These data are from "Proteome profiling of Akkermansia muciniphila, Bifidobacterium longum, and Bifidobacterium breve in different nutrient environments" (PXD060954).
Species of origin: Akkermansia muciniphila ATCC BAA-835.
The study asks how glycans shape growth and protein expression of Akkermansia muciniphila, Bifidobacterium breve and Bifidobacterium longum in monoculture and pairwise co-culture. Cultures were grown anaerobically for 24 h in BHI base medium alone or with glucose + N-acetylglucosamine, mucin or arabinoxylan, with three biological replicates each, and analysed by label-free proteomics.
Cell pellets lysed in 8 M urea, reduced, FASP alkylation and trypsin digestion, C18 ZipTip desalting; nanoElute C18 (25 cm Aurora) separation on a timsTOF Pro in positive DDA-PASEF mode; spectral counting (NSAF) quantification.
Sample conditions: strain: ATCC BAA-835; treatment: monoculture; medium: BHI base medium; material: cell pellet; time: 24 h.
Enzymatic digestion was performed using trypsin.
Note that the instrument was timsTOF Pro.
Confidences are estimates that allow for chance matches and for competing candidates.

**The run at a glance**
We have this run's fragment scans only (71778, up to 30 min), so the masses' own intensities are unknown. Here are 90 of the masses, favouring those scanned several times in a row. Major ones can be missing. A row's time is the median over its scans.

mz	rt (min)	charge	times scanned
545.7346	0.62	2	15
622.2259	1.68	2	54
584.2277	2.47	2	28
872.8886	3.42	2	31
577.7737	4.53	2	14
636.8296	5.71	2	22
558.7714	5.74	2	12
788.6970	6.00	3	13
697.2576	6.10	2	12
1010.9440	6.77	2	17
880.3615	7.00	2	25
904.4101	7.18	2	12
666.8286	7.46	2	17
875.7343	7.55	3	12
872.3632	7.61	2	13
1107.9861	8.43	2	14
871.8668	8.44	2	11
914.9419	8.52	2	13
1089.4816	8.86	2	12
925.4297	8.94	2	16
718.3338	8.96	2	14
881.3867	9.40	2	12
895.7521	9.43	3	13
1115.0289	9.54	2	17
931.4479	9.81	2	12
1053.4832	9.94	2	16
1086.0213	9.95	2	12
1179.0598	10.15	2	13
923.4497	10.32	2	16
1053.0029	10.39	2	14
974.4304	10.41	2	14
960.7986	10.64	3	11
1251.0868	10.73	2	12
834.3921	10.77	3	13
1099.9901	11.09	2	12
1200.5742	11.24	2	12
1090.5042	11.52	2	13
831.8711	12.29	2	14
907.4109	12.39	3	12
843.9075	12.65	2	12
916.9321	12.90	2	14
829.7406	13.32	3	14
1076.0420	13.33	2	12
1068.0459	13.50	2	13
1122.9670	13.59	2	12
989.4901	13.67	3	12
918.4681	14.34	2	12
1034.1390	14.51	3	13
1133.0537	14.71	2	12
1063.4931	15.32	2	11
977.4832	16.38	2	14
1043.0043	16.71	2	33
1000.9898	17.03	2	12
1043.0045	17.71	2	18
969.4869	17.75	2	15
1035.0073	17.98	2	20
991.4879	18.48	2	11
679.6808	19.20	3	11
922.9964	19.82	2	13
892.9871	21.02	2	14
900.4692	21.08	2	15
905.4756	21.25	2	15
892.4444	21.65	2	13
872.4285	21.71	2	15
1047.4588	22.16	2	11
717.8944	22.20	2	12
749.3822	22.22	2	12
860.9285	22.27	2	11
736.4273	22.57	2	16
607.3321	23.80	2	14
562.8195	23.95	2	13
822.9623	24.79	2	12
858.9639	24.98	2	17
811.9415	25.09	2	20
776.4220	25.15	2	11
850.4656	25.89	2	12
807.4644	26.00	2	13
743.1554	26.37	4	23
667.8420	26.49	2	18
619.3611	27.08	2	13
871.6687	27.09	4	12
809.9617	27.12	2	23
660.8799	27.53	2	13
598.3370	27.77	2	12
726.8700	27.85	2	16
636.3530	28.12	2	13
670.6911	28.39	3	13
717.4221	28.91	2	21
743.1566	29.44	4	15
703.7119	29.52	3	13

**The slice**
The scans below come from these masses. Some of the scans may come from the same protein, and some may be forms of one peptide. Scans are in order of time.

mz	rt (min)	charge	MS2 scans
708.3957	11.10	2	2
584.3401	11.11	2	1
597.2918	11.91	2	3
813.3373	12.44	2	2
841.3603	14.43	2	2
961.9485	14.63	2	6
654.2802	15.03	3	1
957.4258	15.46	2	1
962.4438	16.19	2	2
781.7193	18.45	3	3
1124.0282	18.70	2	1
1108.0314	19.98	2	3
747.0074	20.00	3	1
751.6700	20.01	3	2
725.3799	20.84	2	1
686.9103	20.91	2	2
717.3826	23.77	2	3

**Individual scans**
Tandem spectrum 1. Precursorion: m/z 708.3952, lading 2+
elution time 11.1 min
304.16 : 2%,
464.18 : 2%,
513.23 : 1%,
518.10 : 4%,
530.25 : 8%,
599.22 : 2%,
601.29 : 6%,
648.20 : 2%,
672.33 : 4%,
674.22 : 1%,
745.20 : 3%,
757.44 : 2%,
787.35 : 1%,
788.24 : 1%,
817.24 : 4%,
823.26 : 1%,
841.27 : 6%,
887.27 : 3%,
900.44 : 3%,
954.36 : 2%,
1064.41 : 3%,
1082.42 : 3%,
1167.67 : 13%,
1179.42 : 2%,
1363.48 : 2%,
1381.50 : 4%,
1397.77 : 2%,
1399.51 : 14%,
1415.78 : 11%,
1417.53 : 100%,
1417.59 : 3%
Likeliest peptide: FTPQGKPVVTDVK
Confidence: weak, 60%
Could also be: none
Protein: Small ribosomal subunit protein uS8 (rpsH, B2UQM4), if the peptide is right
Ions assigned:
y7 757.44
y11 1167.67
p 1415.78

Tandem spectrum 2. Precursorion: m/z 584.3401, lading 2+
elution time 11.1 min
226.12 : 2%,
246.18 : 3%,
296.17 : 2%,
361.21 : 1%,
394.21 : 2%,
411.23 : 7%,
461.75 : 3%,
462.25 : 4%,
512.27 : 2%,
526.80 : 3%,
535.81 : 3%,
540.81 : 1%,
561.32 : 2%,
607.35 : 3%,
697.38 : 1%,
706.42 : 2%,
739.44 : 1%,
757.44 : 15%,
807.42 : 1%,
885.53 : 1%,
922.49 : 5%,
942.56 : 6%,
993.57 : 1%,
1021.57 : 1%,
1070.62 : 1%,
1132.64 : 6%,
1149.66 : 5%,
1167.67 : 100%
Likeliest peptide: PQGKPVVTDVK
Confidence: very strong, 99%
Could also be: none
Protein: Small ribosomal subunit protein uS8 (rpsH, B2UQM4)
Ions assigned:
y2 246.18
y3 361.21
y4 462.25
y5 561.32
y7 757.44
y8 885.53
y9 942.56
y10 1070.62
y10++ 535.81
b2 226.12
b4 411.23
b6 607.35
b7 706.42
b9 922.49
b9++ 461.75
b10 1021.57
y7-H2O 739.44
y10-H2O++ 526.80
b4-NH3 394.21
a10 993.57
p 1167.67
internal PVVTD 512.27

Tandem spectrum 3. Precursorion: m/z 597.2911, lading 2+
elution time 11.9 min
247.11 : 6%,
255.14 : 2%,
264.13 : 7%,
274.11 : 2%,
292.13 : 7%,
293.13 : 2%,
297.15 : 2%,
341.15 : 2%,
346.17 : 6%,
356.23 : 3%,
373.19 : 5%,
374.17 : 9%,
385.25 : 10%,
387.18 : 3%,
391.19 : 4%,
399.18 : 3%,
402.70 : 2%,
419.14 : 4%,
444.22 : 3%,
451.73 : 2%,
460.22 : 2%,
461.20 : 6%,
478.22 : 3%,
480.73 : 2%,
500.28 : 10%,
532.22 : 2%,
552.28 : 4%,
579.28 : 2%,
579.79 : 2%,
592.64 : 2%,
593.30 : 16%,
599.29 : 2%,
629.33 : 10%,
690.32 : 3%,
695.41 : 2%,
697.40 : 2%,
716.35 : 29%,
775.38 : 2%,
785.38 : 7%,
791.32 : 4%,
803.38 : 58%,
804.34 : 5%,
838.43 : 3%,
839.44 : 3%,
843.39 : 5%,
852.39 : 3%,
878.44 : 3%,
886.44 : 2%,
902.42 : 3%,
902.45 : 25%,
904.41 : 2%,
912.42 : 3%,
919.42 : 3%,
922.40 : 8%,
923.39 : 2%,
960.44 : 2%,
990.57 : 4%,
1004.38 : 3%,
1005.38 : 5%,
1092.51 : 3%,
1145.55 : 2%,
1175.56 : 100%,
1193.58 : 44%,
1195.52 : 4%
Likeliest peptide: QYVSSEDIPR
Confidence: very strong, 99%
Could also be: none
Protein: Small ribosomal subunit protein uS8 (rpsH, B2UQM4)
Ions assigned:
y3 385.25
y4 500.28
y5 629.33
y6 716.35
y7 803.38
y8 902.45
y8++ 451.73
b2 292.13
b3 391.19
y2-NH3 255.14
y7-H2O 785.38
b3-H2O 373.19
b3-NH3 374.17
b4-H2O 460.22
b4-NH3 461.20
b7-H2O 791.32
a2 264.13
p 1193.58
internal SSED 419.14

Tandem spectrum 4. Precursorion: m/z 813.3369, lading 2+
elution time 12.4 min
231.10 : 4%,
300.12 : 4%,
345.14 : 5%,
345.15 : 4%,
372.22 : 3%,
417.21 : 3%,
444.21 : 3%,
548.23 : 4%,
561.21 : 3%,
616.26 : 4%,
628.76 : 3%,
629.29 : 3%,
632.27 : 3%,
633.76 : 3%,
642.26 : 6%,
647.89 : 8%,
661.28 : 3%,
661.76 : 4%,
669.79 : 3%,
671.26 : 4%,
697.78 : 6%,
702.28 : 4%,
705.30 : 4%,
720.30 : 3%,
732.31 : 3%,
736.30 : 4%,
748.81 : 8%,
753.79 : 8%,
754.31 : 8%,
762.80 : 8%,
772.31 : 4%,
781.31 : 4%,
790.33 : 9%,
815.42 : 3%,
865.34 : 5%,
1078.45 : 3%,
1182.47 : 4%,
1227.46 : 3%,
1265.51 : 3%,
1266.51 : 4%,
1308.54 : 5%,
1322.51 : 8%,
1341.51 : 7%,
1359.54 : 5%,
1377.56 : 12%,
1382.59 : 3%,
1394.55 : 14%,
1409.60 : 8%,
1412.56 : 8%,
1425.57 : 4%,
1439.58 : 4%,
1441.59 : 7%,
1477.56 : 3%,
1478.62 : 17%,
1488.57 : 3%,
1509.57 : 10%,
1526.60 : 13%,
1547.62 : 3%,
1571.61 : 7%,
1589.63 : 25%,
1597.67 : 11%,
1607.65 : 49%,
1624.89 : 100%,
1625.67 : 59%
Likeliest peptide: no peptide assigned

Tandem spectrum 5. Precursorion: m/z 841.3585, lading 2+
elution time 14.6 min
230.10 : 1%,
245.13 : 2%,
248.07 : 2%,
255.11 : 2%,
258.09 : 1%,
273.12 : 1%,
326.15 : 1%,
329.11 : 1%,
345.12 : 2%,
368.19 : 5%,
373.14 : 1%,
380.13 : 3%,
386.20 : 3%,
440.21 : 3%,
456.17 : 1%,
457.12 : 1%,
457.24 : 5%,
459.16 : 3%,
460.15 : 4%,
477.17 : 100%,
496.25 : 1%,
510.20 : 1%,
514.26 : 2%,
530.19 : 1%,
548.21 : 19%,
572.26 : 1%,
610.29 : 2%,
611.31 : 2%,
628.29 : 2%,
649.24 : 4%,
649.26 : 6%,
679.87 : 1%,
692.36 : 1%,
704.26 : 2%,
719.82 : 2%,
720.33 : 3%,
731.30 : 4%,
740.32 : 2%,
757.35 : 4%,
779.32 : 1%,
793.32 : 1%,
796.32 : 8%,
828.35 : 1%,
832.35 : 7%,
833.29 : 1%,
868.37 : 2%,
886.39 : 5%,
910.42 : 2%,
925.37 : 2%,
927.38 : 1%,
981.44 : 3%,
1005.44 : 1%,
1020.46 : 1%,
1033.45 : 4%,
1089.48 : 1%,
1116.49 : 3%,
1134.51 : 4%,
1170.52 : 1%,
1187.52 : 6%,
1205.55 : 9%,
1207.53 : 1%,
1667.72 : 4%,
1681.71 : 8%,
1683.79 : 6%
Likeliest peptide: NASLAGNEEFTAPC(cam)SN
Confidence: very strong, 99%
Could also be: none
Protein: Small ribosomal subunit protein uS8 (rpsH, B2UQM4)
Ions assigned:
y3 380.13
y4 477.17
y5 548.21
y6 649.26
y7 796.32
y8 925.37
b3 273.12
b4 386.20
b5 457.24
b6 514.26
b7 628.29
b8 757.35
b9 886.39
b10 1033.45
b11 1134.51
b12 1205.55
y4-H2O 459.16
y4-NH3 460.15
y5-H2O 530.19
b3-H2O 255.11
b4-H2O 368.19
b5-NH3 440.21
b6-H2O 496.25
b7-H2O 610.29
b8-NH3 740.32
b9-H2O 868.37
b11-H2O 1116.49
b12-H2O 1187.52
a3 245.13
p-H2O++ 832.35
p 1681.71
internal PC(cam) 258.09
internal PC(cam)S 345.12

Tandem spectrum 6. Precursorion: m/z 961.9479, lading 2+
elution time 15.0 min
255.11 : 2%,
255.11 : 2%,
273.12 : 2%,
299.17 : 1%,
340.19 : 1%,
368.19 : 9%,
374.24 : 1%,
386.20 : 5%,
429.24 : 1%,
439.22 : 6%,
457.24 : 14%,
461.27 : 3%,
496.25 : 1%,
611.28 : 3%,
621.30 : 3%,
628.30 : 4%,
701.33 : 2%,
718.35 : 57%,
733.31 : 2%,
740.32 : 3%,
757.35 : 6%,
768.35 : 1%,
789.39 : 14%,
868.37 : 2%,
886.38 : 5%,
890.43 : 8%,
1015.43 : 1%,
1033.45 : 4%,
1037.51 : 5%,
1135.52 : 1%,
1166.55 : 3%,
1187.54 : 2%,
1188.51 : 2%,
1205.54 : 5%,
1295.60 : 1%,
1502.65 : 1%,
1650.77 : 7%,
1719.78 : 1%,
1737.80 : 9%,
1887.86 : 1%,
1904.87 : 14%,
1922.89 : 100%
Compared with scan 5, this peptide measures about 241.18 Da heavier. The peaks in common include that scan's b3, b4, b5, b7, b8, b9, b10 and b12. Moved by the same mass: that scan's y3 to 621.30 (y5 here), y4 to 718.35 (y6 here), y5 to 789.39 (y7 here), y6 to 890.43 (y8 here), y7 to 1037.51 (y9 here).
Likeliest peptide: NASLAGNEEFTAPC(cam)SNIK
Confidence: very strong, 99%
Could also be: none
Protein: Small ribosomal subunit protein uS8 (rpsH, B2UQM4)
Ions assigned:
y3 374.24
y4 461.27
y5 621.30
y6 718.35
y7 789.39
y8 890.43
y9 1037.51
y10 1166.55
y11 1295.60
y15 1650.77
y16 1737.80
b3 273.12
b4 386.20
b5 457.24
b7 628.30
b8 757.35
b9 886.38
b10 1033.45
b12 1205.54
y6-NH3 701.33
y16-H2O 1719.78
b3-H2O 255.11
b4-H2O 368.19
b6-H2O 496.25
b7-NH3 611.28
b8-NH3 740.32
b9-H2O 868.37
b12-H2O 1187.54
b12-NH3 1188.51
a5 429.24
p 1922.89

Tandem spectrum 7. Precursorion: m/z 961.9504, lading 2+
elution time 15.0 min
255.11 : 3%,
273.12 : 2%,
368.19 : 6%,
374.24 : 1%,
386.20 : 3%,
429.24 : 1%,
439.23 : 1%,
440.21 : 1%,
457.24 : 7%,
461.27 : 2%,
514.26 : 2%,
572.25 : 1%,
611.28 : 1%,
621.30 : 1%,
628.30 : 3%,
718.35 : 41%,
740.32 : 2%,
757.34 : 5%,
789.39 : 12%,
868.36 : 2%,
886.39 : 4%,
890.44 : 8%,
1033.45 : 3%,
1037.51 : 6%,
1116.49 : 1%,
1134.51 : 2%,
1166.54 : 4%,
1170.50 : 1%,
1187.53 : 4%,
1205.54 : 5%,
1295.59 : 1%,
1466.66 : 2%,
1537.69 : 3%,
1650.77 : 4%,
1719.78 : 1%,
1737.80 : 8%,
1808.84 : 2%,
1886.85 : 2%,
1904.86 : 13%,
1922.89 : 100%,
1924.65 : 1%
Same precursor as scan 6 and at about the same time. The peaks in common include that scan's y6, y7, y8, y9, y10, y11, y15 and y16.
Likeliest peptide: NASLAGNEEFTAPC(cam)SNIK
Confidence: very strong, 99%
Could also be: none
Protein: Small ribosomal subunit protein uS8 (rpsH, B2UQM4)
Ions assigned:
y3 374.24
y4 461.27
y5 621.30
y6 718.35
y7 789.39
y8 890.44
y9 1037.51
y10 1166.54
y11 1295.59
y13 1466.66
y14 1537.69
y15 1650.77
y16 1737.80
y17 1808.84
b3 273.12
b4 386.20
b5 457.24
b6 514.26
b7 628.30
b8 757.34
b9 886.39
b10 1033.45
b11 1134.51
b12 1205.54
y16-H2O 1719.78
b3-H2O 255.11
b4-H2O 368.19
b5-H2O 439.23
b5-NH3 440.21
b7-NH3 611.28
b8-NH3 740.32
b11-H2O 1116.49
b12-H2O 1187.53
a5 429.24
p 1922.89
internal PC(cam)SNI 572.25

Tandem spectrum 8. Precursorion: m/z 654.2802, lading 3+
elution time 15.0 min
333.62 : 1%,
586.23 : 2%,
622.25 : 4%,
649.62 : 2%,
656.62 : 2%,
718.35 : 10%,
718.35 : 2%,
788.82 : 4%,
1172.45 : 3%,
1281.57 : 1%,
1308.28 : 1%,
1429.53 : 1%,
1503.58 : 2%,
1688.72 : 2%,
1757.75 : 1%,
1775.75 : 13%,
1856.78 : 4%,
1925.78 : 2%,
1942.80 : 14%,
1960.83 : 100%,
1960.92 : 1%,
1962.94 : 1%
Likeliest peptide: NASLAGNEEFTAPC(cam)SNIK with a calcium ion in place of two protons (+37.947 Da); the site is not settled
Confidence: weak, 40%
Could also be: none
Protein: Small ribosomal subunit protein uS8 (rpsH, B2UQM4), if the peptide is right
Ions assigned:
y6 718.35
y15 1688.72
y16 1775.75
b11 1172.45
y16-H2O 1757.75
p 1960.83

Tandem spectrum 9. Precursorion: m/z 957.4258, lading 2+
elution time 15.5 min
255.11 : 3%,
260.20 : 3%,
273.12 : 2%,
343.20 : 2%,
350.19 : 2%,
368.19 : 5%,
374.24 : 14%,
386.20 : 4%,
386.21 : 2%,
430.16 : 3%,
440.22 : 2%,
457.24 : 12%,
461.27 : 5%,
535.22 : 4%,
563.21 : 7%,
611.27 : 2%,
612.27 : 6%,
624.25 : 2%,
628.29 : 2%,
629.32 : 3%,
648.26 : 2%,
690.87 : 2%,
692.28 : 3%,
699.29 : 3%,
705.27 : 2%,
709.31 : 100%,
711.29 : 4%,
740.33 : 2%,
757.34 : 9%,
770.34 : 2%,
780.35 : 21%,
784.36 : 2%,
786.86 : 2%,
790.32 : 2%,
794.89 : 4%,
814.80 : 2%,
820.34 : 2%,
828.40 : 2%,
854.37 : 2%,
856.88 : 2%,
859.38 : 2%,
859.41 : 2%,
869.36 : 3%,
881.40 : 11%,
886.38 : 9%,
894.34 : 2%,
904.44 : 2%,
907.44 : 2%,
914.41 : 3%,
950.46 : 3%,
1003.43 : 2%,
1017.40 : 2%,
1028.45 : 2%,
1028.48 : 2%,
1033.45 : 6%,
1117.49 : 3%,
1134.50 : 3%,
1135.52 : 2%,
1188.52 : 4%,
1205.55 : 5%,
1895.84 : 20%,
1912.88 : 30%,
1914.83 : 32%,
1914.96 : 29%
Compared with scan 6, this peptide measures about 9.04 Da lighter. Shared peaks include that scan's b5, b7, b8, b9, b10, b12, y3 and y4. Shifted by that mass: scan 6's y5 to 612.27, y6 to 709.31, y7 to 780.35, y8 to 881.40, y9 to 1028.48.
Likeliest peptide: NASLAGNEEFTAPC(triox)SNIK
Confidence: strong, 90%
Could also be: none
Protein: Small ribosomal subunit protein uS8 (rpsH, B2UQM4)
Ions assigned:
y2 260.20
y3 374.24
y4 461.27
y5 612.27
y6 709.31
y7 780.35
y8 881.40
y9 1028.48
b3 273.12
b4 386.20
b5 457.24
b7 628.29
b8 757.34
b9 886.38
b10 1033.45
b11 1134.50
b12 1205.55
y6-NH3 692.28
b3-H2O 255.11
b4-H2O 368.19
b5-NH3 440.22
b7-NH3 611.27
b9-NH3 869.36
b11-NH3 1117.49
b12-NH3 1188.52
internal GNEE 430.16
internal PC(triox)SNI 563.21

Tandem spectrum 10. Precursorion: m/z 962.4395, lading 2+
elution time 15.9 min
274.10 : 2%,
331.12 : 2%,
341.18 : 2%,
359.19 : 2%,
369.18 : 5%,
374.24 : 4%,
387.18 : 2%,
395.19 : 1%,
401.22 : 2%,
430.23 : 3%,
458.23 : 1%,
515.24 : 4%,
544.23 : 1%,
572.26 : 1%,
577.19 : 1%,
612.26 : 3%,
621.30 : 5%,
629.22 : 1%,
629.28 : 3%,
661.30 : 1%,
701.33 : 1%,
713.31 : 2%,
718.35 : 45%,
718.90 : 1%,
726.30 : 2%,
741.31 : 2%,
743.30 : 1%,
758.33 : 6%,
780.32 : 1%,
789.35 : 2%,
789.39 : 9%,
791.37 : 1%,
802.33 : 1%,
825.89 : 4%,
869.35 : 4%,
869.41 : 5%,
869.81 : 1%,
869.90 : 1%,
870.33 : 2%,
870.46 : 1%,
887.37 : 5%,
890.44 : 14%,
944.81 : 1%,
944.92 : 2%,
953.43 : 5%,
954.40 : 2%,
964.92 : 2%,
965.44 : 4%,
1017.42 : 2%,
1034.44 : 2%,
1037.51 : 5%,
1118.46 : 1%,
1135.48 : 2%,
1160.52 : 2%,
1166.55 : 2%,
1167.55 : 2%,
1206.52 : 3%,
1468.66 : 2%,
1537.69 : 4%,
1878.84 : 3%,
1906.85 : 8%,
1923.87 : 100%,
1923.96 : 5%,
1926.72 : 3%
Against scan 7, this peptide measures about 0.98 Da heavier. The peaks in common include that scan's y3, y5, y6, y7, y8, y9, y10 and y14. Moved by the same mass: that scan's b3 to 274.10, b4 to 387.18, b6 to 515.24, b7 to 629.28, b8 to 758.33.
Likeliest peptide: N(deam)ASLAGNEEFTAPC(cam)SNIK
Confidence: strong, 95%
Could also be: none
Protein: Small ribosomal subunit protein uS8 (rpsH, B2UQM4)
Ions assigned:
y3 374.24
y5 621.30
y6 718.35
y7 789.39
y8 890.44
y9 1037.51
y10 1166.55
y14 1537.69
y15++ 825.89
y16++ 869.41
b3 274.10
b4 387.18
b5 458.23
b6 515.24
b7 629.28
b8 758.33
b9 887.37
b10 1034.44
b11 1135.48
b12 1206.52
y6-NH3 701.33
b4-H2O 369.18
b7-NH3 612.26
b8-NH3 741.31
b9-H2O 869.35
b10-NH3 1017.42
b11-NH3 1118.46
a4 359.19
a5 430.23
p-H2O++ 953.43
p 1923.87
y10 13C 1167.55

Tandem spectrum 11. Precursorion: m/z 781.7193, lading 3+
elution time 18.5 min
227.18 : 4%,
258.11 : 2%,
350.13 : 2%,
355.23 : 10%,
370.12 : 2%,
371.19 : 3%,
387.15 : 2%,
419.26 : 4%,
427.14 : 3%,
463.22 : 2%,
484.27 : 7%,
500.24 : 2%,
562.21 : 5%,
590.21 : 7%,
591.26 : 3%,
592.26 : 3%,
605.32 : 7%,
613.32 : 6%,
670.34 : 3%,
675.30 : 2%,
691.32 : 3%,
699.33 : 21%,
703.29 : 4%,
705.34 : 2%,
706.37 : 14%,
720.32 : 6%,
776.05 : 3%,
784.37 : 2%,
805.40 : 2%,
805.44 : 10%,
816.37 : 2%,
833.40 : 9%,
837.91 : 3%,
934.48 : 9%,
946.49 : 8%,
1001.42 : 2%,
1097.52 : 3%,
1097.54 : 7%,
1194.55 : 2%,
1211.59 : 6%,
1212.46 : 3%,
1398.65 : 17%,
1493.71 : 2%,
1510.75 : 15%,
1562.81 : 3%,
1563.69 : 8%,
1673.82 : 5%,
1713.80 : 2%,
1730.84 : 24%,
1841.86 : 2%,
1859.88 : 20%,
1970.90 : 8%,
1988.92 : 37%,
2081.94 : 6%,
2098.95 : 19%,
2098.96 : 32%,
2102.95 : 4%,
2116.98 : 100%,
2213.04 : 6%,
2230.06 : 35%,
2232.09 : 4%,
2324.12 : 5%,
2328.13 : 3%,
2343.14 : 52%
Likeliest peptide: ILQEEGYIWNYEVTGEGSKK
Confidence: very strong, 99%
Could also be: none
Protein: Small ribosomal subunit protein uS8 (rpsH, B2UQM4)
Ions assigned:
y4 419.26
y6 605.32
y7 706.37
y8 805.44
y9 934.48
y10 1097.54
y11 1211.59
y13 1510.75
y14 1673.82
y15 1730.84
y16 1859.88
y17 1988.92
y18 2116.98
y19 2230.06
b2 227.18
b3 355.23
b4 484.27
b5 613.32
b6 670.34
b7 833.40
b8 946.49
y13-NH3 1493.71
y15-NH3 1713.80
y16-H2O 1841.86
y17-H2O 1970.90
y18-H2O 2098.96
y19-NH3 2213.04
b7-NH3 816.37
p-NH3+++ 776.05
p 2343.14
internal QE 258.11
internal EGY 350.13
internal LQE 371.19
internal QEE 387.15
internal EGYI 463.22
internal LQEE 500.24

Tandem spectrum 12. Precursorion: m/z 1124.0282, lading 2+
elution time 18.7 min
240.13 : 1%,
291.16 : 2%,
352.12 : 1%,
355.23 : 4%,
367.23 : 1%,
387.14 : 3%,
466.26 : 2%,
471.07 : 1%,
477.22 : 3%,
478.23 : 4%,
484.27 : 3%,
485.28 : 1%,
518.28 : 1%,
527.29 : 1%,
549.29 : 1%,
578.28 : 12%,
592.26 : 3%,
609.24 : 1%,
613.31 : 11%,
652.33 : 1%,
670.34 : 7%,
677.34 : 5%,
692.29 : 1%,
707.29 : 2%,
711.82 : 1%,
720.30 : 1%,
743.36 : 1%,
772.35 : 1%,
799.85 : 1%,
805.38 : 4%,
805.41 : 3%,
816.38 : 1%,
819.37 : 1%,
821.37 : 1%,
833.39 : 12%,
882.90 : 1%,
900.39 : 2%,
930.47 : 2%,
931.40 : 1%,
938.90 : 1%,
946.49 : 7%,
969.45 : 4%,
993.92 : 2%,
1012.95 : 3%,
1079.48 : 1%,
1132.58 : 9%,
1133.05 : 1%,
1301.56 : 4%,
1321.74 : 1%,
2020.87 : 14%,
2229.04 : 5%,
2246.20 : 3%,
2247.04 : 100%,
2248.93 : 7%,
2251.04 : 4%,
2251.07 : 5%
Against scan 11, the neutral mass is about 96.09 Da lighter. Recurring here: scan 11's b3, b4, b5, b6, b7 and b8. Moved by the same mass: that scan's y18 to 2020.87 (y17 here).
Likeliest peptide: ILQEEGYIW(diox)NYEVTGEGSK
Confidence: moderate, 80%
Could also be: none
Protein: Small ribosomal subunit protein uS8 (rpsH, B2UQM4), if the peptide is right
Ions assigned:
y3 291.16
y5 477.22
y6 578.28
y7 677.34
y9 969.45
y11 1301.56
y17 2020.87
b3 355.23
b4 484.27
b5 613.31
b6 670.34
b7 833.39
b8 946.49
b4-H2O 466.26
b6-H2O 652.33
b7-NH3 816.38
a7 805.41
p 2247.04

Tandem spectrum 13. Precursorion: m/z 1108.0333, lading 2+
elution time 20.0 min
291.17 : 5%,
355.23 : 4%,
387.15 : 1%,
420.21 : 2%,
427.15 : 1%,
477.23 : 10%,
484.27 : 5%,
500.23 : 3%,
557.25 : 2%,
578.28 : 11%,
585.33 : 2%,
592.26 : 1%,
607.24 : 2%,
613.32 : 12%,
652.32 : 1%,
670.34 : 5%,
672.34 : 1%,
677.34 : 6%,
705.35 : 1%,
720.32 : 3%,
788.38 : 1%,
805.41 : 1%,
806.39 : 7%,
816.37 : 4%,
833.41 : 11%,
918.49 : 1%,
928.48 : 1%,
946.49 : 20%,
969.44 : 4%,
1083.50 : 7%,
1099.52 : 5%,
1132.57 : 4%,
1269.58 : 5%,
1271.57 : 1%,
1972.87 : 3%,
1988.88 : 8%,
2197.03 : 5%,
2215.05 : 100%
Compared with scan 11, the neutral mass is about 128.08 Da lighter. The peaks in common include that scan's b3, b4, b5, b6, b7 and b8. Shifted by that mass: that scan's y4 to 291.17 (y3 here), y6 to 477.23 (y5 here), y7 to 578.28 (y6 here), y8 to 677.34 (y7 here), y9 to 806.39 (y8 here).
Likeliest peptide: ILQEEGYIWNYEVTGEGSK
Confidence: very strong, 99%
Could also be: none
Protein: Small ribosomal subunit protein uS8 (rpsH, B2UQM4)
Ions assigned:
y3 291.17
y4 420.21
y5 477.23
y6 578.28
y7 677.34
y8 806.39
y9 969.44
y10 1083.50
y11 1269.58
y17 1988.88
b3 355.23
b4 484.27
b5 613.32
b6 670.34
b7 833.41
b8 946.49
b9 1132.57
y8-H2O 788.38
b6-H2O 652.32
b7-NH3 816.37
b8-H2O 928.48
a5 585.33
a7 805.41
a8 918.49
p-NH3++ 1099.52
p 2215.05
internal LQEE 500.23

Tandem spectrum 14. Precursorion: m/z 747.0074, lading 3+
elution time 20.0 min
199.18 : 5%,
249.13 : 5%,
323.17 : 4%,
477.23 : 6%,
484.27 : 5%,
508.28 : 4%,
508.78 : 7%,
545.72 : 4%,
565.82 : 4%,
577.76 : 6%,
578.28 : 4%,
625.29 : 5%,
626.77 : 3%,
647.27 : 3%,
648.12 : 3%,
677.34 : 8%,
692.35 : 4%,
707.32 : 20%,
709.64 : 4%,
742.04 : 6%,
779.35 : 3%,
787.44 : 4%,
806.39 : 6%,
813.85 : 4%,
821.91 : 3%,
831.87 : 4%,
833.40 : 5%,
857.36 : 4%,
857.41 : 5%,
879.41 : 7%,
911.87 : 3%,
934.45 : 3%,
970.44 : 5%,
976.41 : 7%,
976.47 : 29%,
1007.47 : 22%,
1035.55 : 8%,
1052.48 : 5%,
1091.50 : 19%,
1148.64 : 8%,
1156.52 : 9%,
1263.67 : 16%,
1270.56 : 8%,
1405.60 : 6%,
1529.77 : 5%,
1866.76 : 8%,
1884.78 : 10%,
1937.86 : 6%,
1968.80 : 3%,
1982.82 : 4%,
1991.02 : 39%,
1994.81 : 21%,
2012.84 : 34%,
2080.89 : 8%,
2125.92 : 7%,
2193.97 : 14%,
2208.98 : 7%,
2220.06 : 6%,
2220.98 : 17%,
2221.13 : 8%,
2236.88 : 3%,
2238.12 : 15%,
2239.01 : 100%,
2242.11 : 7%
Compared with scan 13, this peptide measures about 23.95 Da heavier. The peaks in common include scan 13's b4, y5, y6, y7 and y8. Shifted by that mass: that scan's b7 to 857.36, b8 to 970.44, b9 to 1156.52, y17 to 2012.84.
Likeliest peptide: ILQEEGYIWNYEVTGEGSK with an aluminium ion in place of three protons (+23.958 Da); the site is not settled
Confidence: strong, 90%
Could also be: none
Protein: Small ribosomal subunit protein uS8 (rpsH, B2UQM4)
Ions assigned:
y5 477.23
y6 578.28
y7 677.34
y8 806.39
y16 1884.78
y17 2012.84
y18 2125.92
b4 484.27
b7 857.36
b8 970.44
b9 1156.52
b10 1270.56
y11-NH3++ 626.77
y16-H2O 1866.76
y17-H2O 1994.81
p 2239.01

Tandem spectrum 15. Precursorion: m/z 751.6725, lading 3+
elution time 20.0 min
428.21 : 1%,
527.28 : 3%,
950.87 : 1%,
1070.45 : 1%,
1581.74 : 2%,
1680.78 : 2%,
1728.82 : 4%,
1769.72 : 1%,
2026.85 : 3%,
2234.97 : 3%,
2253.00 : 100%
Likeliest peptide: ILQEEGYIWNYEVTGEGSK plus a potassium ion in place of a proton (+37.956 Da), site not determined
Confidence: weak, 40%
Could also be: none
Protein: Small ribosomal subunit protein uS8 (rpsH, B2UQM4), if the peptide is right
Ions assigned:
y15 1769.72
y17 2026.85
y18++ 1070.45

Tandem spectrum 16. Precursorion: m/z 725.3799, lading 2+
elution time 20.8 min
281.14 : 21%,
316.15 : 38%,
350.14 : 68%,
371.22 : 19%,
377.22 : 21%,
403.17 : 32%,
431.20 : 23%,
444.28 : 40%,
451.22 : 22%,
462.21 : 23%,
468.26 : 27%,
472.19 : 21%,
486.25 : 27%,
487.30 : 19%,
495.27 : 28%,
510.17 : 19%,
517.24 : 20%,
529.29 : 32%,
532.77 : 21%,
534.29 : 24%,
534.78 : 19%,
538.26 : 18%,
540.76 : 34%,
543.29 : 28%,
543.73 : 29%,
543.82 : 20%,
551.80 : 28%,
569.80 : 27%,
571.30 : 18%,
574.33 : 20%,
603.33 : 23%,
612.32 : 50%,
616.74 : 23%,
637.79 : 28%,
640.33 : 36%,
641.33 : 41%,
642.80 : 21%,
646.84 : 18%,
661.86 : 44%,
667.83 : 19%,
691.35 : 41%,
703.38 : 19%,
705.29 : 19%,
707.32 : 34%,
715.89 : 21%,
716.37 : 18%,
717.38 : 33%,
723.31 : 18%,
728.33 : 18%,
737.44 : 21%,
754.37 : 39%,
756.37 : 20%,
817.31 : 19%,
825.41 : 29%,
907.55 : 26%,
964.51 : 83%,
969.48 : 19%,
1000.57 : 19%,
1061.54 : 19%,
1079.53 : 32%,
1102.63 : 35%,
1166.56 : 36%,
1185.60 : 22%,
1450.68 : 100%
Likeliest peptide: unknown

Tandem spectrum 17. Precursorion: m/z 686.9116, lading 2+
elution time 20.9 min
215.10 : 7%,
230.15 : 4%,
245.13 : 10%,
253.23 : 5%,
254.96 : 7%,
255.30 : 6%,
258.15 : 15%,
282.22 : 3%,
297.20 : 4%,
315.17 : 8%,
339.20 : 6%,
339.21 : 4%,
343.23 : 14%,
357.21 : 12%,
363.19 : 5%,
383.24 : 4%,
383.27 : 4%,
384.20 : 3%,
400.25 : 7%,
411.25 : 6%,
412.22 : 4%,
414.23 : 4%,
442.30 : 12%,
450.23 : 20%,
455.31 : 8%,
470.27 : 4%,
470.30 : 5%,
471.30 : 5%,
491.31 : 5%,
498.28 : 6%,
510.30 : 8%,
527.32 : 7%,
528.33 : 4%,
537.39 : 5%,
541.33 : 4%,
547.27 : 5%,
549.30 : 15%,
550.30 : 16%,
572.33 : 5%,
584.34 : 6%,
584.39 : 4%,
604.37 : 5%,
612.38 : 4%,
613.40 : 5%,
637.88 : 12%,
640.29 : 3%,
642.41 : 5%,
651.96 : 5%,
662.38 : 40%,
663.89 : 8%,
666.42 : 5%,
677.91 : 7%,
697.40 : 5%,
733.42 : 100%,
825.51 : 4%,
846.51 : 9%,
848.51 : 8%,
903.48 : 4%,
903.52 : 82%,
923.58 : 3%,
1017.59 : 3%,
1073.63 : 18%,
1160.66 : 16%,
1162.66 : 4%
Likeliest peptide: VLSGLGIAIVSTSR
Confidence: very strong, 99%
Could also be: none
Protein: Small ribosomal subunit protein uS8 (rpsH, B2UQM4)
Ions assigned:
y3 363.19
y4 450.23
y5 549.30
y6 662.38
y7 733.42
y8 846.51
y9 903.52
y11 1073.63
y12 1160.66
b4 357.21
b5 470.30
b6 527.32
b10 923.58
y2-NH3 245.13
y12-NH3++ 572.33
b4-H2O 339.21
a5 442.30
p-H2O++ 677.91
internal LSG 258.15

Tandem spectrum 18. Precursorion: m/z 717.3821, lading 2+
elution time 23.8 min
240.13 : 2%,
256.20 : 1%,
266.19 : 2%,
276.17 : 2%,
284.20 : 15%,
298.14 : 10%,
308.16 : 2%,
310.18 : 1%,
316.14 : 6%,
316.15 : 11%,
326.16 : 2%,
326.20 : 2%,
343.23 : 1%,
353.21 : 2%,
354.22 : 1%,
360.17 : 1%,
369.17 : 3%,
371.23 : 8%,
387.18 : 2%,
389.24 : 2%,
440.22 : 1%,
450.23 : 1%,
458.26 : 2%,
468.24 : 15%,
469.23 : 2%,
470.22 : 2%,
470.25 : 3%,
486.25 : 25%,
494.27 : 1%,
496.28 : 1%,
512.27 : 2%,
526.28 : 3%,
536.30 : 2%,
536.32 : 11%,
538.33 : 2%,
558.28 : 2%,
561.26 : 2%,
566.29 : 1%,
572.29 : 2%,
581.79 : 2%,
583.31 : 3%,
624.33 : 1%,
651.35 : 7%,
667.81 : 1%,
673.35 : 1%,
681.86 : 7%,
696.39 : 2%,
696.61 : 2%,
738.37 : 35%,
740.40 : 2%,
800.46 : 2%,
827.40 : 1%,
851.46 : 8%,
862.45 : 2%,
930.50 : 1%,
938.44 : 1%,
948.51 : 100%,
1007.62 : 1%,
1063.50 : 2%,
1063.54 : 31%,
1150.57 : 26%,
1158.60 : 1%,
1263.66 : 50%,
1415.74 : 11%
Likeliest peptide: AVLSDPISDFLTR
Confidence: very strong, 99%
Could also be: none
Protein: Small ribosomal subunit protein uS8 (rpsH, B2UQM4)
Ions assigned:
y2 276.17
y3 389.24
y4 536.32
y5 651.35
y6 738.37
y7 851.46
y8 948.51
y9 1063.54
y10 1150.57
y11 1263.66
y12++ 681.86
b3 284.20
b4 371.23
b5 486.25
b6 583.31
b7 696.39
b11 1158.60
y8-H2O 930.50
y12-NH3++ 673.35
b3-H2O 266.19
b4-H2O 353.21
b5-H2O 468.24
a3 256.20
a5 458.26
internal LSD-H2O 298.14
internal LSD 316.15

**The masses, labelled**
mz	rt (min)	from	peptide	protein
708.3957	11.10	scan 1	FTPQGKPVVTDVK (uncertain)	rpsH, if the peptide is right
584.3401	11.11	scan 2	PQGKPVVTDVK	rpsH
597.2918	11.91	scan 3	QYVSSEDIPR	rpsH
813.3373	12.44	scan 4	unknown	-
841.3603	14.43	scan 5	NASLAGNEEFTAPC(cam)SN	rpsH
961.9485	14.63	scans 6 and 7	NASLAGNEEFTAPC(cam)SNIK	rpsH
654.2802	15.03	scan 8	NASLAGNEEFTAPC(cam)SNIK with a calcium ion in place of two protons (+37.947 Da) (unlocalised) (only a guess)	rpsH, if the peptide is right
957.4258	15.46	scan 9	NASLAGNEEFTAPC(triox)SNIK	rpsH
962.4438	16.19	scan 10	N(deam)ASLAGNEEFTAPC(cam)SNIK	rpsH
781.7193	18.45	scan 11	ILQEEGYIWNYEVTGEGSKK	rpsH
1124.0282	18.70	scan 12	ILQEEGYIW(diox)NYEVTGEGSK (uncertain)	rpsH, if the peptide is right
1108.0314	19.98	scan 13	ILQEEGYIWNYEVTGEGSK	rpsH
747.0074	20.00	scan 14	ILQEEGYIWNYEVTGEGSK and an aluminium ion in place of three protons (+23.958 Da), position not fixed by the fragments	rpsH
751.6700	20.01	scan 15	ILQEEGYIWNYEVTGEGSK, carrying a potassium ion in place of a proton (+37.956 Da) at an undetermined site (only a guess)	rpsH, if the peptide is right
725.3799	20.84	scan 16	unknown	-
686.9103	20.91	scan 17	VLSGLGIAIVSTSR	rpsH
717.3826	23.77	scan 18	AVLSDPISDFLTR	rpsH

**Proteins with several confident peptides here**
- Scans 2, 3, 5, 6, 7, 9, 10, 11, 13, 14, 17 and 18: 8 peptides of Small ribosomal subunit protein uS8 (rpsH, B2UQM4). These scans cover residues 2-14, 17-34, 40-59, 69-79 and 88-111 of its 133 residues. Scans 1, 8, 12 and 15 may belong here too.